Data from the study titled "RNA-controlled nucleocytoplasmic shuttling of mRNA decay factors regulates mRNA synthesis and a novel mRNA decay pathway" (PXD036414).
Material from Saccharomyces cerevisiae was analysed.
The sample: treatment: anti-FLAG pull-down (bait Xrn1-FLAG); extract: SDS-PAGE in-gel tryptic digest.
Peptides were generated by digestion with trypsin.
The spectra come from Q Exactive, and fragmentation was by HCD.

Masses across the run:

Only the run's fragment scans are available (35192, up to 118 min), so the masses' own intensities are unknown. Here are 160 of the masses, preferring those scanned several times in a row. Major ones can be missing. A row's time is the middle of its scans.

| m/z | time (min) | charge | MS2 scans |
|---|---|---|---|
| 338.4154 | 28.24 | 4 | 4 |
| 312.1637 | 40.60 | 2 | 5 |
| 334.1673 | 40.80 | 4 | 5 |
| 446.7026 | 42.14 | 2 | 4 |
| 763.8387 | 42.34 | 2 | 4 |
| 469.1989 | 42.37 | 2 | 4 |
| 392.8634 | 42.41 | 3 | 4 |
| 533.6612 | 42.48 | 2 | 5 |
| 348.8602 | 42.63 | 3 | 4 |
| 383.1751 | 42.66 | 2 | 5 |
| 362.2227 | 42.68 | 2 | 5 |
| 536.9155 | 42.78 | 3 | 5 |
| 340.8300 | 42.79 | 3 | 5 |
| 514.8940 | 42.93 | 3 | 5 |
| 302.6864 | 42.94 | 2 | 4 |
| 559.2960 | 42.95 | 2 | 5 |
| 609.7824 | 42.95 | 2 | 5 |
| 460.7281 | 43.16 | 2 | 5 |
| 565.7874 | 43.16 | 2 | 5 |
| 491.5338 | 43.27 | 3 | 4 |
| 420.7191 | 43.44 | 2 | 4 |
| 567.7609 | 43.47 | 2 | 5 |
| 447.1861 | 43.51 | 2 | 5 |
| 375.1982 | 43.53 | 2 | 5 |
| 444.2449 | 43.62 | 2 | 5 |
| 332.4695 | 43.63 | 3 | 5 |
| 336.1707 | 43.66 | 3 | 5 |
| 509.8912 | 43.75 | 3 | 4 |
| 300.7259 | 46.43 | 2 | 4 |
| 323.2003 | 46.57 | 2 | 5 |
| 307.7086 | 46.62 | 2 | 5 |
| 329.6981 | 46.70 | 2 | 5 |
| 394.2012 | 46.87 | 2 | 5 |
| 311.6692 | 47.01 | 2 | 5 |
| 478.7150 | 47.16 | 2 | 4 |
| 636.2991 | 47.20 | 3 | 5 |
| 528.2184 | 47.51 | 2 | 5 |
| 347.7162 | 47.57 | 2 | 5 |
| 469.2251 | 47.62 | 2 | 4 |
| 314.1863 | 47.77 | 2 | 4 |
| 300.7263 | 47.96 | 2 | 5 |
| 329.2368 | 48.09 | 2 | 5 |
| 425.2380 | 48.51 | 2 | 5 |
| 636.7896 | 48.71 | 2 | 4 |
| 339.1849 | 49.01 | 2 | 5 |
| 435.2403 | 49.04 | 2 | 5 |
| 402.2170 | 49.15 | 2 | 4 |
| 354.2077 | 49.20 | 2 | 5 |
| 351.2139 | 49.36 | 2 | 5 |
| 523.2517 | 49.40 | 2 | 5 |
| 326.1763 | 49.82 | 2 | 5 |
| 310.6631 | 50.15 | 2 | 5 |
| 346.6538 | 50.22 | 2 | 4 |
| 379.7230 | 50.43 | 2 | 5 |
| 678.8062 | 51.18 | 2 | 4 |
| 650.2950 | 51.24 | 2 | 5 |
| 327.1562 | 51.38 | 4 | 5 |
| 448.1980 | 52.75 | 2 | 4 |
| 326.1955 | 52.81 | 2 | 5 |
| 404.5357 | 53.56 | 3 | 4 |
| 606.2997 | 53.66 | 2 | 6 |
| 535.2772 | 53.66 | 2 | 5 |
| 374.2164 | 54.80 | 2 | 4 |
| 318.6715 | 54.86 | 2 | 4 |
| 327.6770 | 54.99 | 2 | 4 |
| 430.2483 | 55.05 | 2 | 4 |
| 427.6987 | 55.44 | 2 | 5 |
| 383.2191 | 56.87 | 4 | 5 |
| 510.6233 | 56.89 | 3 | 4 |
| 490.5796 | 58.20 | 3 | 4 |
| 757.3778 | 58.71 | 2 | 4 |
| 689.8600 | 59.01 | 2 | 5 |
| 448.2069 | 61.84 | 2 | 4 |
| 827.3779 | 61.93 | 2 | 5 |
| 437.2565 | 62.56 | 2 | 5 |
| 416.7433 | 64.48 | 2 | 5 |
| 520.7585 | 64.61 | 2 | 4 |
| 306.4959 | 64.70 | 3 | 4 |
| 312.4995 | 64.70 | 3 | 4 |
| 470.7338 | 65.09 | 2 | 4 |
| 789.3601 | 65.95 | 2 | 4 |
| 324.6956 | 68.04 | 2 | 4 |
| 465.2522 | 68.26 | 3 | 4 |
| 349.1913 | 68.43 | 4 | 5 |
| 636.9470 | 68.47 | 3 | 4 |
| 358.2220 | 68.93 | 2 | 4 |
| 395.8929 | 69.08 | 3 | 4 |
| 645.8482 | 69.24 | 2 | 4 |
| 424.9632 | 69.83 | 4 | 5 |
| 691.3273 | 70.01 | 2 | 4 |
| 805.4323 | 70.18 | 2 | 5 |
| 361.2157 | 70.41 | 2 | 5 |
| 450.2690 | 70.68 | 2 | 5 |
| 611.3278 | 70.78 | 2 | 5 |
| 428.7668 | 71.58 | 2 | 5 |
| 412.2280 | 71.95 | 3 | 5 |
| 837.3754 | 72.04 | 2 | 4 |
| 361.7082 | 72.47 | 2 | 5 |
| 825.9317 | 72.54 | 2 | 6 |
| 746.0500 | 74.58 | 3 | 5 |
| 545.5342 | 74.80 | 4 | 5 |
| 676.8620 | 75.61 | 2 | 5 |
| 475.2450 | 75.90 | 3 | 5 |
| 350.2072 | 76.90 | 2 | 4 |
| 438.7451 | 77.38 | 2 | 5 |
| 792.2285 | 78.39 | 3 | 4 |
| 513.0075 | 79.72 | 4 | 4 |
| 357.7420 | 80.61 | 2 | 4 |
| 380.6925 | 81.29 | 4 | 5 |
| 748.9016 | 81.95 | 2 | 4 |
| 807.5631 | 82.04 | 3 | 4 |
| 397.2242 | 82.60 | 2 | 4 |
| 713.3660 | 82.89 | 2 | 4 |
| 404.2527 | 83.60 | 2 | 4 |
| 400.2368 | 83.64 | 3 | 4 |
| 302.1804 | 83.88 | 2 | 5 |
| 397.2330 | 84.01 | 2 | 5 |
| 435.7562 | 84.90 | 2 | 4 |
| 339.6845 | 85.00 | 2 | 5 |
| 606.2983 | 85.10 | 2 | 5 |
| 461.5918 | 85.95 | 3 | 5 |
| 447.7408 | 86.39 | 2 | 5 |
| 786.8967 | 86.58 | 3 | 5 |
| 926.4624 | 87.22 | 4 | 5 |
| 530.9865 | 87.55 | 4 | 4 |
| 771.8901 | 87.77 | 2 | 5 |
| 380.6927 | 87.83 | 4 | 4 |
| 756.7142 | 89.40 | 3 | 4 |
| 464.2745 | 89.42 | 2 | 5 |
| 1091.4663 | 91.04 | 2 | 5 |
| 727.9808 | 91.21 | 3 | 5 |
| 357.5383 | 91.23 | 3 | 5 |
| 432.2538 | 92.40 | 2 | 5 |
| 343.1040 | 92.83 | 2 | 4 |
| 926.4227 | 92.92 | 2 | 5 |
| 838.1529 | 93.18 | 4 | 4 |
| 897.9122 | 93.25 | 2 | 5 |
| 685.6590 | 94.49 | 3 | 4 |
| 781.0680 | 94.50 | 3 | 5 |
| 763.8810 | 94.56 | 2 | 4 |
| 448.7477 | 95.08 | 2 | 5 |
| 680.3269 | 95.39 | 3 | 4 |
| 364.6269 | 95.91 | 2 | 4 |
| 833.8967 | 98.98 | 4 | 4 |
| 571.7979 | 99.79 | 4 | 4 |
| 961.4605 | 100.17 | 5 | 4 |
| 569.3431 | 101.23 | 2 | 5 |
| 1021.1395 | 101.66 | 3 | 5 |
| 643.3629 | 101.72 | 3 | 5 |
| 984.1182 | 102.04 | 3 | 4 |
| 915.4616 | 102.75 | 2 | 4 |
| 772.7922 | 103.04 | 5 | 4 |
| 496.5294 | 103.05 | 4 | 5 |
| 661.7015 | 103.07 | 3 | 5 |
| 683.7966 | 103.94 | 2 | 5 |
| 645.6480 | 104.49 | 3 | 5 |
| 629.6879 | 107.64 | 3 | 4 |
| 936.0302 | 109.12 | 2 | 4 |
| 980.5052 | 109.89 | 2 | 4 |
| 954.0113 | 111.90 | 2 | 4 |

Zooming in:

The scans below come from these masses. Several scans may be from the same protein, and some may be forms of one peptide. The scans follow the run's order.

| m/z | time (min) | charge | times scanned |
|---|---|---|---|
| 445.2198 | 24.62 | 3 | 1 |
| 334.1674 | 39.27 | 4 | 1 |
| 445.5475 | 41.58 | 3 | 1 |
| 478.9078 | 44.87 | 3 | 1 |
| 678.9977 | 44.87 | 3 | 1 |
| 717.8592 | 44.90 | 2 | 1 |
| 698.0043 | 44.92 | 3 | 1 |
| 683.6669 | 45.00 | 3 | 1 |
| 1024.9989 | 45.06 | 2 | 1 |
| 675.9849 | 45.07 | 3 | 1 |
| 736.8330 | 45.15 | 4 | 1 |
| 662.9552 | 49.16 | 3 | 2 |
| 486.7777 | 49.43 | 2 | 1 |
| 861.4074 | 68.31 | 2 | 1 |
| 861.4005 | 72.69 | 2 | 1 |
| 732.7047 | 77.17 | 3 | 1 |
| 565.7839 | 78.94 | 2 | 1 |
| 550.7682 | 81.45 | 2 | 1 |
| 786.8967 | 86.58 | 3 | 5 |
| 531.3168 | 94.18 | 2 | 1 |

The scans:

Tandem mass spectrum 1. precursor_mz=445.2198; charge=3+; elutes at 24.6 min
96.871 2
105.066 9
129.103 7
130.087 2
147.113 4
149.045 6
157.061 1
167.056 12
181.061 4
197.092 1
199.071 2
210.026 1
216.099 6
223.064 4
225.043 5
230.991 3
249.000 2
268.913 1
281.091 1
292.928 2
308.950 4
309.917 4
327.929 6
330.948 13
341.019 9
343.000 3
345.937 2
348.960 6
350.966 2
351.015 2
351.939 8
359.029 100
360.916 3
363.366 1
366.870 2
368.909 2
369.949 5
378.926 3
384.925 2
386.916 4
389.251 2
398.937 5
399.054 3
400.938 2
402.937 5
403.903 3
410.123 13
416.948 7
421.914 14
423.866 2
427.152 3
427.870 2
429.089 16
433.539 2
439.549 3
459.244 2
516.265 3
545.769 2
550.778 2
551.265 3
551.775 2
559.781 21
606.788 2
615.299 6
Rank 1: SQSNAADRDNKK [good]
Protein: 5'-3' exoribonuclease 1 (XRN1, P22147)
Ions assigned: y1-H2O 129.103, y1-NH3 130.087, y1 147.113, b2-NH3 199.071, b2 216.099, y3 389.251, parent-NH3^3+ 439.549, y8^2+ 459.244, y9^2+ 516.265, y10-H2O^2+ 550.778, y10-NH3^2+ 551.265, y10^2+ 559.781, y11-NH3^2+ 615.299

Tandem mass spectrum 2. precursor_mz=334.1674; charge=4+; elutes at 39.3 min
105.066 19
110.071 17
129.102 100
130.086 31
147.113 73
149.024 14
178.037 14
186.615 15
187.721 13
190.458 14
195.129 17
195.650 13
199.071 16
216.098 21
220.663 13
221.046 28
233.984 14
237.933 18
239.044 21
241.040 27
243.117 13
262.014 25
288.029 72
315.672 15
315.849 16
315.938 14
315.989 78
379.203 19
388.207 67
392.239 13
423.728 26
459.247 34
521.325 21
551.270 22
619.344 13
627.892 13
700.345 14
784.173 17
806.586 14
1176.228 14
The same neutral mass as scan 1, in a different charge state, but 15 min later. The peaks in common include scan 1's b2, y1 and y8^2+.
Rank 1: SQSNAADRDNKK [firm]
Protein: 5'-3' exoribonuclease 1 (XRN1, P22147)
Ions assigned: y1-H2O 129.102, y1-NH3 130.086, y1 147.113, y3-NH3^2+ 186.615, y3^2+ 195.129, b2-NH3 199.071, b2 216.098, y6-H2O^2+ 379.203, y6^2+ 388.207, y7^2+ 423.728, y8^2+ 459.247, y10-NH3^2+ 551.270

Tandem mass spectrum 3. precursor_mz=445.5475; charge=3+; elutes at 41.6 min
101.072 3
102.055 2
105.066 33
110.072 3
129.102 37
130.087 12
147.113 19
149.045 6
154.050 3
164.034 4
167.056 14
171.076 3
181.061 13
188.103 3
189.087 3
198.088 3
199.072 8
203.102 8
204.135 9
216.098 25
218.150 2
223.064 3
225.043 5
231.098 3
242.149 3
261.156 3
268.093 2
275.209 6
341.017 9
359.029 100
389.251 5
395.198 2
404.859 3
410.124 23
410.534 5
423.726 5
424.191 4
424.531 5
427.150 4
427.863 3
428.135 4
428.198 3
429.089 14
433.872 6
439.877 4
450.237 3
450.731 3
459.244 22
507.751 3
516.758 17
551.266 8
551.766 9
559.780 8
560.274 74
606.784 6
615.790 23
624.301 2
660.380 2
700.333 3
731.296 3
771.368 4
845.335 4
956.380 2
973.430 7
Relative to scan 2, this peptide measures about 0.98 Da heavier. Recurring here: scan 2's b2, y1, y7^2+ and y8^2+.
Rank 1: SQSN[Deamidated]AADRDNKK [firm]
Protein: 5'-3' exoribonuclease 1 (XRN1, P22147)
Ions assigned: Q immonium 101.072, y1-H2O 129.102, y1-NH3 130.087, y1 147.113, a2 188.103, b2-H2O 198.088, b2-NH3 199.072, b2 216.098, y2 275.209, y3 389.251, y7^2+ 423.726, parent-NH3^3+ 439.877, y8-H2O^2+ 450.237, y8-NH3^2+ 450.731, y8^2+ 459.244, y9-H2O^2+ 507.751, y9^2+ 516.758, y10-H2O^2+ 551.266, y10-NH3^2+ 551.766, y10^2+ 560.274, y11-NH3^2+ 615.790, y11^2+ 624.301, y5 660.380

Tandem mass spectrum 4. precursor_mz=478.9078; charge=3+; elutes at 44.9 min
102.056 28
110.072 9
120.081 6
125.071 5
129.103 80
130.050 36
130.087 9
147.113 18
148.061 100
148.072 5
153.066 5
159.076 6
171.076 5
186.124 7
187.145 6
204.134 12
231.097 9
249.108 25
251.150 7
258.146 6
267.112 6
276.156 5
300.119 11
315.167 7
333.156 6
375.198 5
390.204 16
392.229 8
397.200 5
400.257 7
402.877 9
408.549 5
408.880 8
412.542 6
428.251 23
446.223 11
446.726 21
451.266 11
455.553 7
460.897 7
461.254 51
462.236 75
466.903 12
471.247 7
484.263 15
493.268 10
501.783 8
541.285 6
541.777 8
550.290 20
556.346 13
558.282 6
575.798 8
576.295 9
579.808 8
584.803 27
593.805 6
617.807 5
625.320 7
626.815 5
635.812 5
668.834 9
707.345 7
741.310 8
Rank 1: KGEIKPSSGTNSTE [firm]
Protein: 5'-3' exoribonuclease 1 (XRN1, P22147)
Ions assigned: E immonium 102.056, y1-H2O 130.050, y1 148.061, b2 186.124, y2-H2O 231.097, y2 249.108, b3 315.167, a4 400.257, b4 428.251, b10-H2O^2+ 484.263, b10^2+ 493.268, b11-H2O^2+ 541.285, b11-NH3^2+ 541.777, b11^2+ 550.290, b5 556.346, b12-H2O^2+ 584.803, b12^2+ 593.805, b13-NH3^2+ 635.812

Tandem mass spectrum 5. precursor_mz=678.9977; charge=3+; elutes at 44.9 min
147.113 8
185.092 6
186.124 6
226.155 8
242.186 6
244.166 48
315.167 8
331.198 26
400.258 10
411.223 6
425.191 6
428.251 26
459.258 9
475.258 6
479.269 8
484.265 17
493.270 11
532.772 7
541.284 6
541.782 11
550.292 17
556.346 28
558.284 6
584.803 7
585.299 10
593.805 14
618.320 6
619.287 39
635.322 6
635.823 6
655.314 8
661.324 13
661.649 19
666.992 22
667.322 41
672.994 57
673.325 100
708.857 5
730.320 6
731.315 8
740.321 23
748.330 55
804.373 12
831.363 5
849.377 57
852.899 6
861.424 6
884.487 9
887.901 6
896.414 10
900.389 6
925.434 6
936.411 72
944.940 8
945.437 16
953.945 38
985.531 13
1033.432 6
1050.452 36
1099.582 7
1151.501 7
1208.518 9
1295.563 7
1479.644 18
Relative to scan 4, this peptide measures about 600.27 Da heavier. The peaks in common include that scan's b2, b3, b4, b5, b10^2+, b11^2+ and b12^2+. Moved by the same mass: scan 4's y1 to 748.330 (y6 here), y2 to 849.377 (y7 here).
Rank 1: KGEIKPSSGTNSTEC[Carbamidomethyl]QSPK [firm]
Protein: 5'-3' exoribonuclease 1 (XRN1, P22147)
Ions assigned: y1 147.113, internal PS 185.092, b2 186.124, y2-H2O 226.155, internal IK 242.186, y2 244.166, b3 315.167, y3 331.198, a4 400.258, b4-NH3 411.223, y7^2+ 425.191, b4 428.251, y4 459.258, b10-H2O^2+ 484.265, b10^2+ 493.270, b11-H2O^2+ 541.284, b11-NH3^2+ 541.782, b11^2+ 550.292, b5 556.346, b12-H2O^2+ 584.803, b12-NH3^2+ 585.299, b12^2+ 593.805, y5 619.287, b13-H2O^2+ 635.322, b13-NH3^2+ 635.823, parent-H2O^3+ 672.994, parent-NH3^3+ 673.325, b14^2+ 708.857, y6-H2O 730.320, y14^2+ 740.321, y6 748.330, y15^2+ 804.373, y7-H2O 831.363, y7 849.377, b16^2+ 852.899, b9 884.487, b17-NH3^2+ 887.901, b17^2+ 896.414, y17^2+ 925.434, y8 936.411, b18^2+ 944.940, y18-NH3^2+ 945.437, y18^2+ 953.945, b10 985.531, y9-NH3 1033.432, y9 1050.452, b11 1099.582, y10 1151.501, y11 1208.518, y12 1295.563, y14 1479.644

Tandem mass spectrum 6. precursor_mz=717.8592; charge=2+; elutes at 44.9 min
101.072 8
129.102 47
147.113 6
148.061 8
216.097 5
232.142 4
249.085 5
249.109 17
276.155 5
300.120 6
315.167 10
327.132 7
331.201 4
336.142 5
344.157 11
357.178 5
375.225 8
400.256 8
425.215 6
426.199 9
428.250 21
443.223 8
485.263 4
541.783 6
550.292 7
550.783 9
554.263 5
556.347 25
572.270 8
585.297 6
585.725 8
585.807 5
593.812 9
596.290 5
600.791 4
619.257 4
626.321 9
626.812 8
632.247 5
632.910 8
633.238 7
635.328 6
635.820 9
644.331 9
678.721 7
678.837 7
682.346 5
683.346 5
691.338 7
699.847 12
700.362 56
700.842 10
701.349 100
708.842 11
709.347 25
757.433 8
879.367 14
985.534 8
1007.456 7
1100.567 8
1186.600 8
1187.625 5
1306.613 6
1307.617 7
The same neutral mass as scan 4, at another charge and at about the same time. Shared peaks include that scan's b3, b4, b5, b11^2+, b12^2+, y1 and y2.
Rank 1: KGEIKPSSGTNSTE [firm]
Protein: 5'-3' exoribonuclease 1 (XRN1, P22147)
Ions assigned: y1 148.061, y2 249.109, b3 315.167, y3 336.142, a4 400.256, b4 428.250, b11-NH3^2+ 541.783, b11^2+ 550.292, b5 556.347, b12-NH3^2+ 585.297, b12^2+ 593.812, b13-H2O^2+ 635.328, b13-NH3^2+ 635.820, b13^2+ 644.331, parent-NH3^2+ 709.347, y9 879.367, b10 985.534, y10 1007.456, b12 1186.600, y13 1306.613, y13 13C 1307.617

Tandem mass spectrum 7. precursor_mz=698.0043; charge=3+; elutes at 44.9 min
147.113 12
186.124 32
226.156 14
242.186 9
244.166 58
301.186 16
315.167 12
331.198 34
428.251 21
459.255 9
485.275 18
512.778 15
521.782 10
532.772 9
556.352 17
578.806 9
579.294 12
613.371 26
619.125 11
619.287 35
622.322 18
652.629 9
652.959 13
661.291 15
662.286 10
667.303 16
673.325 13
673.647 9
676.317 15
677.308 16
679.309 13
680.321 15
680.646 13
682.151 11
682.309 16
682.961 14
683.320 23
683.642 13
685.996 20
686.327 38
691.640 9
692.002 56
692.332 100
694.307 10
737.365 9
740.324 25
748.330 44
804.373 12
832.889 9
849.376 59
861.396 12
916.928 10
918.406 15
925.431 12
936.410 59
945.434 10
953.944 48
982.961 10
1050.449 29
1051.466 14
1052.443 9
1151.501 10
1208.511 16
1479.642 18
Rank 1: K[Carbamidomethyl]GEIKPSSGTNSTEC[Carbamidomethyl]QSPK [tentative]; or [Carbamidomethyl]-KGEIKPSSGTNSTEC[Carbamidomethyl]QSPK [speculative]
Same sequence; the site is what is uncertain.
Protein: 5'-3' exoribonuclease 1 (XRN1, P22147), if the peptide is right
Ions assigned for the first candidate: y1 147.113, y2-H2O 226.156, internal IK 242.186, y2 244.166, y3 331.198, internal GEIK 428.251, y4 459.255, b4 485.275, b10-H2O^2+ 512.778, b10^2+ 521.782, b11^2+ 578.806, b5 613.371, y5 619.287, b12^2+ 622.322, parent-H2O^3+ 692.002, parent-NH3^3+ 692.332, b14^2+ 737.365, y14^2+ 740.324, y6 748.330, y15^2+ 804.373, y7 849.376, y17-NH3^2+ 916.928, y8-H2O 918.406, y17^2+ 925.431, y8 936.410, y18-NH3^2+ 945.434, y18^2+ 953.944, y9 1050.449, y10 1151.501, y11 1208.511, y14 1479.642

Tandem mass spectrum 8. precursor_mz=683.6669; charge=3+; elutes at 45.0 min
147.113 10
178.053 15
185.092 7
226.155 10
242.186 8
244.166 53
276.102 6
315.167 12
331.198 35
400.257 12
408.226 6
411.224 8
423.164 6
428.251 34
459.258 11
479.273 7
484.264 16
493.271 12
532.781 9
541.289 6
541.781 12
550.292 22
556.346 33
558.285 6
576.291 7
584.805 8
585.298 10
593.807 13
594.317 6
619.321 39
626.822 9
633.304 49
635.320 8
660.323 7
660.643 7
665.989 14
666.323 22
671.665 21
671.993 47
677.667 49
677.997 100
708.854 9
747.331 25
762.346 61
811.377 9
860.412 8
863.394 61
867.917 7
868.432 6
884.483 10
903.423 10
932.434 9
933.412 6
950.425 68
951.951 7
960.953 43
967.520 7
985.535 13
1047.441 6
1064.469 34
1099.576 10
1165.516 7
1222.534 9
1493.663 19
Compared with scan 5, this peptide measures about 14.01 Da heavier. Shared peaks include scan 5's b11, b11^2+, b12^2+, b14^2+, y1, y2, y3 and y4. Moved by the same mass, divided by the ion's charge: that scan's b17^2+ to 903.423, b18^2+ to 951.951, y5 to 633.304, y6 to 762.346, y7 to 863.394.
Rank 1: KGEIKPSSGTNSTEC[Propionamide]QSPK [good]
Protein: 5'-3' exoribonuclease 1 (XRN1, P22147)
Ions assigned: y1 147.113, internal PS 185.092, y2-H2O 226.155, internal IK 242.186, y2 244.166, b3 315.167, y3 331.198, a4 400.257, b4-NH3 411.224, b4 428.251, y4 459.258, b10-H2O^2+ 484.264, b10^2+ 493.271, b11-H2O^2+ 541.289, b11-NH3^2+ 541.781, b11^2+ 550.292, b5 556.346, b12-H2O^2+ 584.805, b12-NH3^2+ 585.298, b12^2+ 593.807, y5 633.304, b13-H2O^2+ 635.320, parent-H2O^3+ 677.667, parent-NH3^3+ 677.997, b14^2+ 708.854, y14^2+ 747.331, y6 762.346, y15^2+ 811.377, y7 863.394, y16^2+ 867.917, b9 884.483, b17^2+ 903.423, y17^2+ 932.434, y8 950.425, b18^2+ 951.951, y18^2+ 960.953, b10-H2O 967.520, b10 985.535, y9-NH3 1047.441, y9 1064.469, b11 1099.576, y10 1165.516, y11 1222.534, y14 1493.663

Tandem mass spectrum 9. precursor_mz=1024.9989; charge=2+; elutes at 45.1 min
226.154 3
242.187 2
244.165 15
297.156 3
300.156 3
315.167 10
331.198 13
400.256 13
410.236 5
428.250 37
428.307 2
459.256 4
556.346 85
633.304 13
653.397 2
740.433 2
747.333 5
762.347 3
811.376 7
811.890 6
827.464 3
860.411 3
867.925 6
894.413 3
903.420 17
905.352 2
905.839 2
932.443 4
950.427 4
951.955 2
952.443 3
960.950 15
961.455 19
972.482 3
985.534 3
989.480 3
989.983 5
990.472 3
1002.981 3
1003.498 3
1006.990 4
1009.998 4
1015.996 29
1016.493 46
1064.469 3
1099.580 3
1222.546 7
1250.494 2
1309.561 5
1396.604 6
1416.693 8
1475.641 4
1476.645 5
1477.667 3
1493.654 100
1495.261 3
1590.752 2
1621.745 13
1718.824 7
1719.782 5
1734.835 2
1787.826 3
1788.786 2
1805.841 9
The same neutral mass as scan 8, in a different charge state and at about the same time. Shared peaks include scan 8's y9, y11, y14, y14^2+, y15^2+, y16^2+, y17^2+ and y18^2+.
Rank 1: KGEIKPSSGTNSTEC[Propionamide]QSPK [good]
Protein: 5'-3' exoribonuclease 1 (XRN1, P22147)
Ions assigned: y2-H2O 226.154, internal IK 242.187, y2 244.165, b3-H2O 297.156, internal GEI 300.156, b3 315.167, y3 331.198, a4 400.256, b4-H2O 410.236, b4 428.250, y4 459.256, b5 556.346, y5 633.304, b6 653.397, b7 740.433, y14^2+ 747.333, y6 762.347, y15^2+ 811.376, b8 827.464, y16^2+ 867.925, b17-H2O^2+ 894.413, b17^2+ 903.420, y17^2+ 932.443, y8 950.427, b18^2+ 951.955, y18-NH3^2+ 952.443, y18^2+ 960.950, y18^2+ 13C 961.455, b10 985.534, parent-H2O^2+ 1015.996, parent-NH3^2+ 1016.493, y9 1064.469, b11 1099.580, y11 1222.546, y12 1309.561, y13 1396.604, b14 1416.693, y14-H2O 1475.641, y14-NH3 1476.645, y14 1493.654, b15 1590.752, y15 1621.745, b16 1718.824, y16 1734.835, b17-H2O 1787.826, b17 1805.841

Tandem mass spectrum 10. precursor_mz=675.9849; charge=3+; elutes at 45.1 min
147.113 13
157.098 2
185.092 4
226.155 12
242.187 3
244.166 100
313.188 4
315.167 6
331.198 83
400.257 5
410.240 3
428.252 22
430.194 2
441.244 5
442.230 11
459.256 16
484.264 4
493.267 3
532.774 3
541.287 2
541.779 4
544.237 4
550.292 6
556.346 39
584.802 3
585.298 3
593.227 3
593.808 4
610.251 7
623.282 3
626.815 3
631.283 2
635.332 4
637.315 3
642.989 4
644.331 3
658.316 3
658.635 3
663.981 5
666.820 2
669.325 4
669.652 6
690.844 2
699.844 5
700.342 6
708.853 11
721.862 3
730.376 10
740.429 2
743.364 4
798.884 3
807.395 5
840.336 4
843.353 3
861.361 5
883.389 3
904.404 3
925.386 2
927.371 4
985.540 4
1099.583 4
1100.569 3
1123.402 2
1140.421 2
Against scan 5, the neutral mass is about 9.04 Da lighter. The peaks in common include that scan's b11, b11^2+, b12^2+, b14^2+, y1, y2, y3 and y4. Moved by the same mass: scan 5's y5 to 610.251, y7 to 840.336, y8 to 927.371.
Rank 1: KGEIKPSSGTNSTEC[Trioxidation]QSPK [good]
Protein: 5'-3' exoribonuclease 1 (XRN1, P22147)
Ions assigned: y1 147.113, y3-H2O^2+ 157.098, internal PS 185.092, y2-H2O 226.155, internal IK 242.187, y2 244.166, y3-H2O 313.188, b3 315.167, y3 331.198, a4 400.257, b4-H2O 410.240, b4 428.252, internal PSSGT 430.194, y4-H2O 441.244, y4-NH3 442.230, y4 459.256, b10-H2O^2+ 484.264, b10^2+ 493.267, b11-H2O^2+ 541.287, b11-NH3^2+ 541.779, internal PSSGTN 544.237, b11^2+ 550.292, b5 556.346, b12-H2O^2+ 584.802, b12-NH3^2+ 585.298, y5-NH3 593.227, b12^2+ 593.808, y5 610.251, b13-H2O^2+ 635.332, b13^2+ 644.331, b14-H2O^2+ 699.844, b14-NH3^2+ 700.342, b14^2+ 708.853, b7 740.429, y7 840.336, b17-NH3^2+ 883.389, y8 927.371, b10 985.540, b11 1099.583

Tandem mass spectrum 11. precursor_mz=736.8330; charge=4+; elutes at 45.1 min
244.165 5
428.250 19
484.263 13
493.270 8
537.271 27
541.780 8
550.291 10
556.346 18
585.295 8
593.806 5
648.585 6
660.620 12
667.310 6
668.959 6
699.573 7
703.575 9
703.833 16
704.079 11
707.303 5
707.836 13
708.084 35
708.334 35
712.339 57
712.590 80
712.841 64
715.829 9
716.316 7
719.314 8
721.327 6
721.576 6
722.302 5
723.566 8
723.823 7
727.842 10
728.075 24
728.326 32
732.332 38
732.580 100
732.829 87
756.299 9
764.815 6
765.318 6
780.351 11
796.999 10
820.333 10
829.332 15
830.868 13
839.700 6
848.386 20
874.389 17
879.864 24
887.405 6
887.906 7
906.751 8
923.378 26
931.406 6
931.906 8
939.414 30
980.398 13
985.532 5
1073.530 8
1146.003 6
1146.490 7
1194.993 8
Against scan 5, the neutral mass is about 909.33 Da heavier. Recurring here: that scan's b4, b5, b10, b10^2+, b11^2+ and b12^2+. Shifted by that mass, divided by the ion's charge: that scan's y7^2+ to 879.864 (y15^2+ here), y14^2+ to 1194.993 (y22^2+ here).
Rank 1: KGEIKPSSGTNSTEC[Carbamidomethyl]QS[Phospho]PKSQSNAADR [good]
Protein: 5'-3' exoribonuclease 1 (XRN1, P22147)
Ions assigned: b4 428.250, b10-H2O^2+ 484.263, b10^2+ 493.270, y10^2+ 537.271, b11-NH3^2+ 541.780, b11^2+ 550.291, b5 556.346, b12-NH3^2+ 585.295, b12^2+ 593.806, parent-H3PO4^4+ 712.339, parent-H3PO4^4+ 13C 712.590, parent-H3PO4^4+ 13C2 712.841, y13-H3PO4^2+ 715.829, parent-H2O^4+ 732.332, parent-NH3^4+ 732.580, parent-NH3^4+ 13C 732.829, y13-NH3^2+ 756.299, y13^2+ 764.815, y13^2+ 13C 765.318, b15-NH3^2+ 780.351, y22^3+ 796.999, y14-H2O^2+ 820.333, y14^2+ 829.332, y15-H3PO4^2+ 830.868, y23^3+ 839.700, y8 848.386, y16-H3PO4^2+ 874.389, y15^2+ 879.864, b17-H3PO4^2+ 887.405, b17-H3PO4^2+ 13C 887.906, y16^2+ 923.378, y17-H3PO4^2+ 931.406, y17-H3PO4^2+ 13C 931.906, y26^3+ 939.414, y17^2+ 980.398, b10 985.532, y10 1073.530, y22-H3PO4^2+ 1146.003, y22^2+ 1194.993

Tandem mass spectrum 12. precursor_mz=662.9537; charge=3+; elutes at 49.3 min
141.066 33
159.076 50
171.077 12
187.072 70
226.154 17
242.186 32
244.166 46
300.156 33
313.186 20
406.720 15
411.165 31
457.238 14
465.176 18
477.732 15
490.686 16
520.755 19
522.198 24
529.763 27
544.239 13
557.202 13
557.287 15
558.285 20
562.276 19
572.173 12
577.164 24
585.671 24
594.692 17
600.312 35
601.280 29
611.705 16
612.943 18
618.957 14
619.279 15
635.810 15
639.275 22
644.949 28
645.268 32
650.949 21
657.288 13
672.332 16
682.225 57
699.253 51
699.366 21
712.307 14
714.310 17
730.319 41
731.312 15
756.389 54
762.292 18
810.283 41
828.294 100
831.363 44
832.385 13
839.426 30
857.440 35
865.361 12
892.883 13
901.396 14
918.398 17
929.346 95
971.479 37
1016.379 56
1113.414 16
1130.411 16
Rank 1: GEIKPSSGTNSTEC[Carbamidomethyl]QS[Phospho]PK [firm]
Protein: 5'-3' exoribonuclease 1 (XRN1, P22147)
Ions assigned: a2 159.076, b2 187.072, y2-H2O 226.154, internal IK 242.186, y2 244.166, b3 300.156, y3-H3PO4 313.186, y3 411.165, y7^2+ 465.176, b10-NH3^2+ 477.732, b11-H2O^2+ 520.755, y4-NH3 522.198, b11^2+ 529.763, internal PSSGTN 544.239, y9-NH3^2+ 557.202, y5-H3PO4 601.280, y12-H3PO4^2+ 639.275, parent-NH3^3+ 657.288, y5-NH3 682.225, y5 699.253, b7 699.366, y6-H3PO4 730.319, y14-H3PO4^2+ 731.312, b8 756.389, y6-H2O 810.283, y6 828.294, y7-H3PO4 831.363, b9-H2O 839.426, b9 857.440, y8-H3PO4 918.398, y7 929.346, b10 971.479, y8 1016.379, y9 1130.411

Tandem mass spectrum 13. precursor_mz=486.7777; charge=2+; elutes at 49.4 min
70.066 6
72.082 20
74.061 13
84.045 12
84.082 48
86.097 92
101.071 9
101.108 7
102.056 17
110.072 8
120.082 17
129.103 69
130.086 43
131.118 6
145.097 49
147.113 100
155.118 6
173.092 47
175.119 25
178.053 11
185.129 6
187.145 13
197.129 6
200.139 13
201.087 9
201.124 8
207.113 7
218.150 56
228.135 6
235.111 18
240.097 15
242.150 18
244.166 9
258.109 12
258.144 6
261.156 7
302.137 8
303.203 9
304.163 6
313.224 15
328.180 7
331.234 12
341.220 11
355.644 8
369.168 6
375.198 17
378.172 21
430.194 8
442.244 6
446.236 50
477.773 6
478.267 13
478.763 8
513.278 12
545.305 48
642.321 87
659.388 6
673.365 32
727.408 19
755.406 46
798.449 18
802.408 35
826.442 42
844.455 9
Rank 1: RVGEAEIAK [firm]
Protein: Acetyl-coenzyme A synthetase 2 (ACS2, P52910)
Ions assigned: V immonium 72.082, E-H2O immonium 84.045, K-NH3 immonium 84.082, L/I immonium 86.097, K immonium 101.108, E immonium 102.056, y1-H2O 129.103, y1-NH3 130.086, y1 147.113, internal EA-CO 173.092, internal IA 185.129, y2-H2O 200.139, internal EA 201.087, y2-NH3 201.124, y2 218.150, internal GEA-H2O 240.097, internal GEA 258.109, y3-H2O 313.224, y3 331.234, b4 442.244, parent-H2O^2+ 477.773, parent-NH3^2+ 478.267, b5 513.278, b6 642.321, a7 727.408, b7 755.406, a8 798.449, b8 826.442

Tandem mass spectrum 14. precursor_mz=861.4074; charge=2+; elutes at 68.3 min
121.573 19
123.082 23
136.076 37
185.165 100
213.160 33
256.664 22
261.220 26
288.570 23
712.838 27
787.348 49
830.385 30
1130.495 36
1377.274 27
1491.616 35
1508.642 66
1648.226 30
Rank 1: LVHDFNGTM[Oxidation]NNRMR with an M+1 precursor [speculative]; or LVHDFNGTMNNRM[Oxidation]R with an M+1 precursor [speculative]
Same sequence; the site is what is uncertain.
Protein: Vacuolar protein sorting-associated protein 45 (VPS45, P38932), if the peptide is right
Ions assigned for the first candidate: a2 185.165, b2 213.160, y12-NH3 1491.616, y12 1508.642

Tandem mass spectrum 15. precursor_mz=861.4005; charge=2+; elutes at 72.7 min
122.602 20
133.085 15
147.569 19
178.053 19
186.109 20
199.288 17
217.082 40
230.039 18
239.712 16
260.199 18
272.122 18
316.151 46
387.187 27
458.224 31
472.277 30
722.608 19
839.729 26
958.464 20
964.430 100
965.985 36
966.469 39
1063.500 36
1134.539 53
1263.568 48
Rank 1: SEVAAEAVC[Carbamidomethyl]AM[Oxidation]NPDLK with an M+1 precursor [good]
Protein: Ubiquitin-activating enzyme E1 1 (UBA1, P22515)
Ions assigned: b2 217.082, y2 260.199, b3 316.151, b4 387.187, b5 458.224, y4 472.277, y8 964.430, y9 1063.500, y10 1134.539, y11 1263.568

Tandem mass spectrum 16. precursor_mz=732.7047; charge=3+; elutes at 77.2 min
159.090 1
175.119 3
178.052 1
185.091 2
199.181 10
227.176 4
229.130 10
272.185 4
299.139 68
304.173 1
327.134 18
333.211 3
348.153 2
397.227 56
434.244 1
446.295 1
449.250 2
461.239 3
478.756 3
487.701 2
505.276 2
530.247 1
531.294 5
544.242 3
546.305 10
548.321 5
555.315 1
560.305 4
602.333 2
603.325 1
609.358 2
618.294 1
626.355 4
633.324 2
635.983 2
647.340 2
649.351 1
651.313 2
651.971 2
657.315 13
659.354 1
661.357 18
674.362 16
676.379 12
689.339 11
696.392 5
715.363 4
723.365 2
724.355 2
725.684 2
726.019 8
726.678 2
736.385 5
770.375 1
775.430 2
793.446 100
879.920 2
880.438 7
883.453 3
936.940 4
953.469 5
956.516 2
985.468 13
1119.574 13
Rank 1: ILPNEDRQSM[Oxidation]LFSATQTTK [good]
Protein: ATP-dependent RNA helicase HAS1 (HAS1, Q03532)
Ions assigned: a2 199.181, b2 227.176, y5-H2O 560.305, y6 649.351, y17^3+ 657.315, y7 736.385, y15^2+ 879.920, y8 883.453, y16^2+ 936.940, y17-CH4SO^2+ 953.469, y17^2+ 985.468

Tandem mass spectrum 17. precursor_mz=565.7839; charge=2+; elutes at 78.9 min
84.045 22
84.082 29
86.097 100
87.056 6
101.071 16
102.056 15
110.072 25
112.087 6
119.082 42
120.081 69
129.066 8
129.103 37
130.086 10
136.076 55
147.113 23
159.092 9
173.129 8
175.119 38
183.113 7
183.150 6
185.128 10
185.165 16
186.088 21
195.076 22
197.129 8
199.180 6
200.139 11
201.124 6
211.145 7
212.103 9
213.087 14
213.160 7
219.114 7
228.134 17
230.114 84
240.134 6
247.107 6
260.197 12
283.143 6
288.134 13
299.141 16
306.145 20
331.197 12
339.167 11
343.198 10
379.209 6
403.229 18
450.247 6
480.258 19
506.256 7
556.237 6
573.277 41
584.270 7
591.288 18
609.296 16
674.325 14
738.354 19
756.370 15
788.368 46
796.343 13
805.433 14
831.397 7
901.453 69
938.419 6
Rank 1: TQLNTPWDR [firm]
Protein: Good for full DBP5 activity protein 2 (GFD2, P25370)
Ions assigned: Q-NH3 immonium 84.045, L/I immonium 86.097, N immonium 87.056, Q immonium 101.071, R-NH3 immonium 112.087, W immonium 159.092, y1 175.119, b2-H2O 212.103, b2-NH3 213.087, b2 230.114, b3 343.198, y8-H2O^2+ 506.256, y4 573.277, y5 674.325, y6 788.368, y7 901.453

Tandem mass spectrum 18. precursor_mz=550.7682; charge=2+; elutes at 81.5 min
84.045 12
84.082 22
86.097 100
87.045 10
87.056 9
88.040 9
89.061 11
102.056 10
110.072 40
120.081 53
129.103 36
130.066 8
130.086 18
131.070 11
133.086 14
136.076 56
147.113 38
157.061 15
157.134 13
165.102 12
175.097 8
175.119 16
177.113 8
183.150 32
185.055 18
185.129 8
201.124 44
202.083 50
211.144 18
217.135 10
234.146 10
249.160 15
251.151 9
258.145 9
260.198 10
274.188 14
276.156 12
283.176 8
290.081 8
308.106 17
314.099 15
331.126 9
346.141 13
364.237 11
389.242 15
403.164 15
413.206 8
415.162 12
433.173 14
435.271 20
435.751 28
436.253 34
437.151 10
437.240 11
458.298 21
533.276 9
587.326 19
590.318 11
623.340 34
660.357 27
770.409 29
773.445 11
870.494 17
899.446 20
Rank 1: SNEFAYLEK [firm]
Protein: Good for full DBP5 activity protein 2 (GFD2, P25370)
Ions assigned: E-H2O immonium 84.045, K-NH3 immonium 84.082, L/I immonium 86.097, N immonium 87.056, E immonium 102.056, F immonium 120.081, y1-H2O 129.103, y1-NH3 130.086, Y immonium 136.076, y1 147.113, b2-NH3 185.055, b2 202.083, y2-H2O 258.145, y2 276.156, b3-NH3 314.099, b3 331.126, y3 389.242, y5 623.340, y6 770.409, y7 899.446
Probable co-eluting peptide: DLPISDPTLK [z=2] - y2 260.198, y4 458.298, y6 660.357, y7 773.445, y8 870.494

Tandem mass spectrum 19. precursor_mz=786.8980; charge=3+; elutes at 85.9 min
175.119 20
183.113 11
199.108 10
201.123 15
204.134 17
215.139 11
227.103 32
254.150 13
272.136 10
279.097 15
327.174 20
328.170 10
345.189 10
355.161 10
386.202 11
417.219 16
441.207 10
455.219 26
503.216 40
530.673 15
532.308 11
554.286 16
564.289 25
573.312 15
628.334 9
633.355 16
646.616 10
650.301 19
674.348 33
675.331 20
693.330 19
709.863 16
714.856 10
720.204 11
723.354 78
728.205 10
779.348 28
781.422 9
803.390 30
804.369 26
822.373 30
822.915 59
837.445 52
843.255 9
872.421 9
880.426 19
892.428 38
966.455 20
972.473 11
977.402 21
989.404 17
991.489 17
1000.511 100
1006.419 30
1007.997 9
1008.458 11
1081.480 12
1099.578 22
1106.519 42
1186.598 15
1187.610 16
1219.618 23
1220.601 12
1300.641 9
Rank 1: no confident match

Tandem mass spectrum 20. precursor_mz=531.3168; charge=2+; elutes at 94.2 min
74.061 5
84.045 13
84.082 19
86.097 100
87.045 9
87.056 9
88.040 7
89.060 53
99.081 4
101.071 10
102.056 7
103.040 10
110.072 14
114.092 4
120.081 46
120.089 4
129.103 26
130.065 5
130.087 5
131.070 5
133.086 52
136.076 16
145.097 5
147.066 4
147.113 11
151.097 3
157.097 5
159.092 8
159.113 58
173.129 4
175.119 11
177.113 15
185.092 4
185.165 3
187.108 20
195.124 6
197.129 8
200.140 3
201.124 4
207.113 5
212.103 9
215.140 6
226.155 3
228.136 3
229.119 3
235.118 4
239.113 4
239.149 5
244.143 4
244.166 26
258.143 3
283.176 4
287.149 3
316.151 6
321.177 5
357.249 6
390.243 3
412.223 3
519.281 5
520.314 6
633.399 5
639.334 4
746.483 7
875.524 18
Rank 1: SVELLYLPK [firm]
Protein: tRNA wybutosine-synthesizing protein 4 (PPM2, Q08282)
Ions assigned: E-H2O immonium 84.045, K-NH3 immonium 84.082, L/I immonium 86.097, E immonium 102.056, y1-H2O 129.103, y1-NH3 130.087, Y immonium 136.076, y1 147.113, a2 159.113, b2 187.108, y2-H2O 226.155, y2 244.166, b3 316.151, y3 357.249, internal LLY 390.243, internal ELLY 519.281, y4 520.314, y5 633.399, y6 746.483, y7 875.524

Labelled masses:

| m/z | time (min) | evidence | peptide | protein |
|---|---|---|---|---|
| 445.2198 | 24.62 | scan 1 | SQSNAADRDNKK | XRN1 |
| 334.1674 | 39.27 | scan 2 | SQSNAADRDNKK | XRN1 |
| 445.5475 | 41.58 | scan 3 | SQSN[Deamidated]AADRDNKK | XRN1 |
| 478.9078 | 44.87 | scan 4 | KGEIKPSSGTNSTE | XRN1 |
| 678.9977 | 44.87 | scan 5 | KGEIKPSSGTNSTEC[Carbamidomethyl]QSPK | XRN1 |
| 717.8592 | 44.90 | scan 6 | KGEIKPSSGTNSTE | XRN1 |
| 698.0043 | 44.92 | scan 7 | K[Carbamidomethyl]GEIKPSSGTNSTEC[Carbamidomethyl]QSPK (only a guess) | XRN1, if the peptide is right |
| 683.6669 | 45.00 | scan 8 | KGEIKPSSGTNSTEC[Propionamide]QSPK | XRN1 |
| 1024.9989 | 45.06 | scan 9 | KGEIKPSSGTNSTEC[Propionamide]QSPK | XRN1 |
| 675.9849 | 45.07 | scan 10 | KGEIKPSSGTNSTEC[Trioxidation]QSPK | XRN1 |
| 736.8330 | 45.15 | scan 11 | KGEIKPSSGTNSTEC[Carbamidomethyl]QS[Phospho]PKSQSNAADR | XRN1 |
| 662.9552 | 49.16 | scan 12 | GEIKPSSGTNSTEC[Carbamidomethyl]QS[Phospho]PK | XRN1 |
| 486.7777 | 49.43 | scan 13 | RVGEAEIAK | ACS2 |
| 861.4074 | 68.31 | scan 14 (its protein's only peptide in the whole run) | LVHDFNGTM[Oxidation]NNRMR with an M+1 precursor (only a guess) | VPS45, if the peptide is right (rests on one peptide) |
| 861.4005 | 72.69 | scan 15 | SEVAAEAVC[Carbamidomethyl]AM[Oxidation]NPDLK with an M+1 precursor | UBA1 |
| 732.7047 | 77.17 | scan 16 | ILPNEDRQSM[Oxidation]LFSATQTTK | HAS1 |
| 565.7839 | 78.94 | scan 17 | TQLNTPWDR | GFD2 |
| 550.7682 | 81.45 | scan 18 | SNEFAYLEK | GFD2 |
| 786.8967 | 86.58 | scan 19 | no label | - |
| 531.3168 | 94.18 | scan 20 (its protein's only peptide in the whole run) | SVELLYLPK | PPM2 (rests on one peptide) |

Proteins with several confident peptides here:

- Scans 1, 2, 3, 4, 5, 6, 8, 9, 10, 11 and 12: 5 peptides of 5'-3' exoribonuclease 1 (XRN1, P22147). These scans cover residues 1494-1524 of its 1528 residues. Scan 7 may belong here too.
- Scans 17 and 18: 2 peptides of Good for full DBP5 activity protein 2 (GFD2, P25370). These scans cover residues 79-87 and 261-269 of its 566 residues.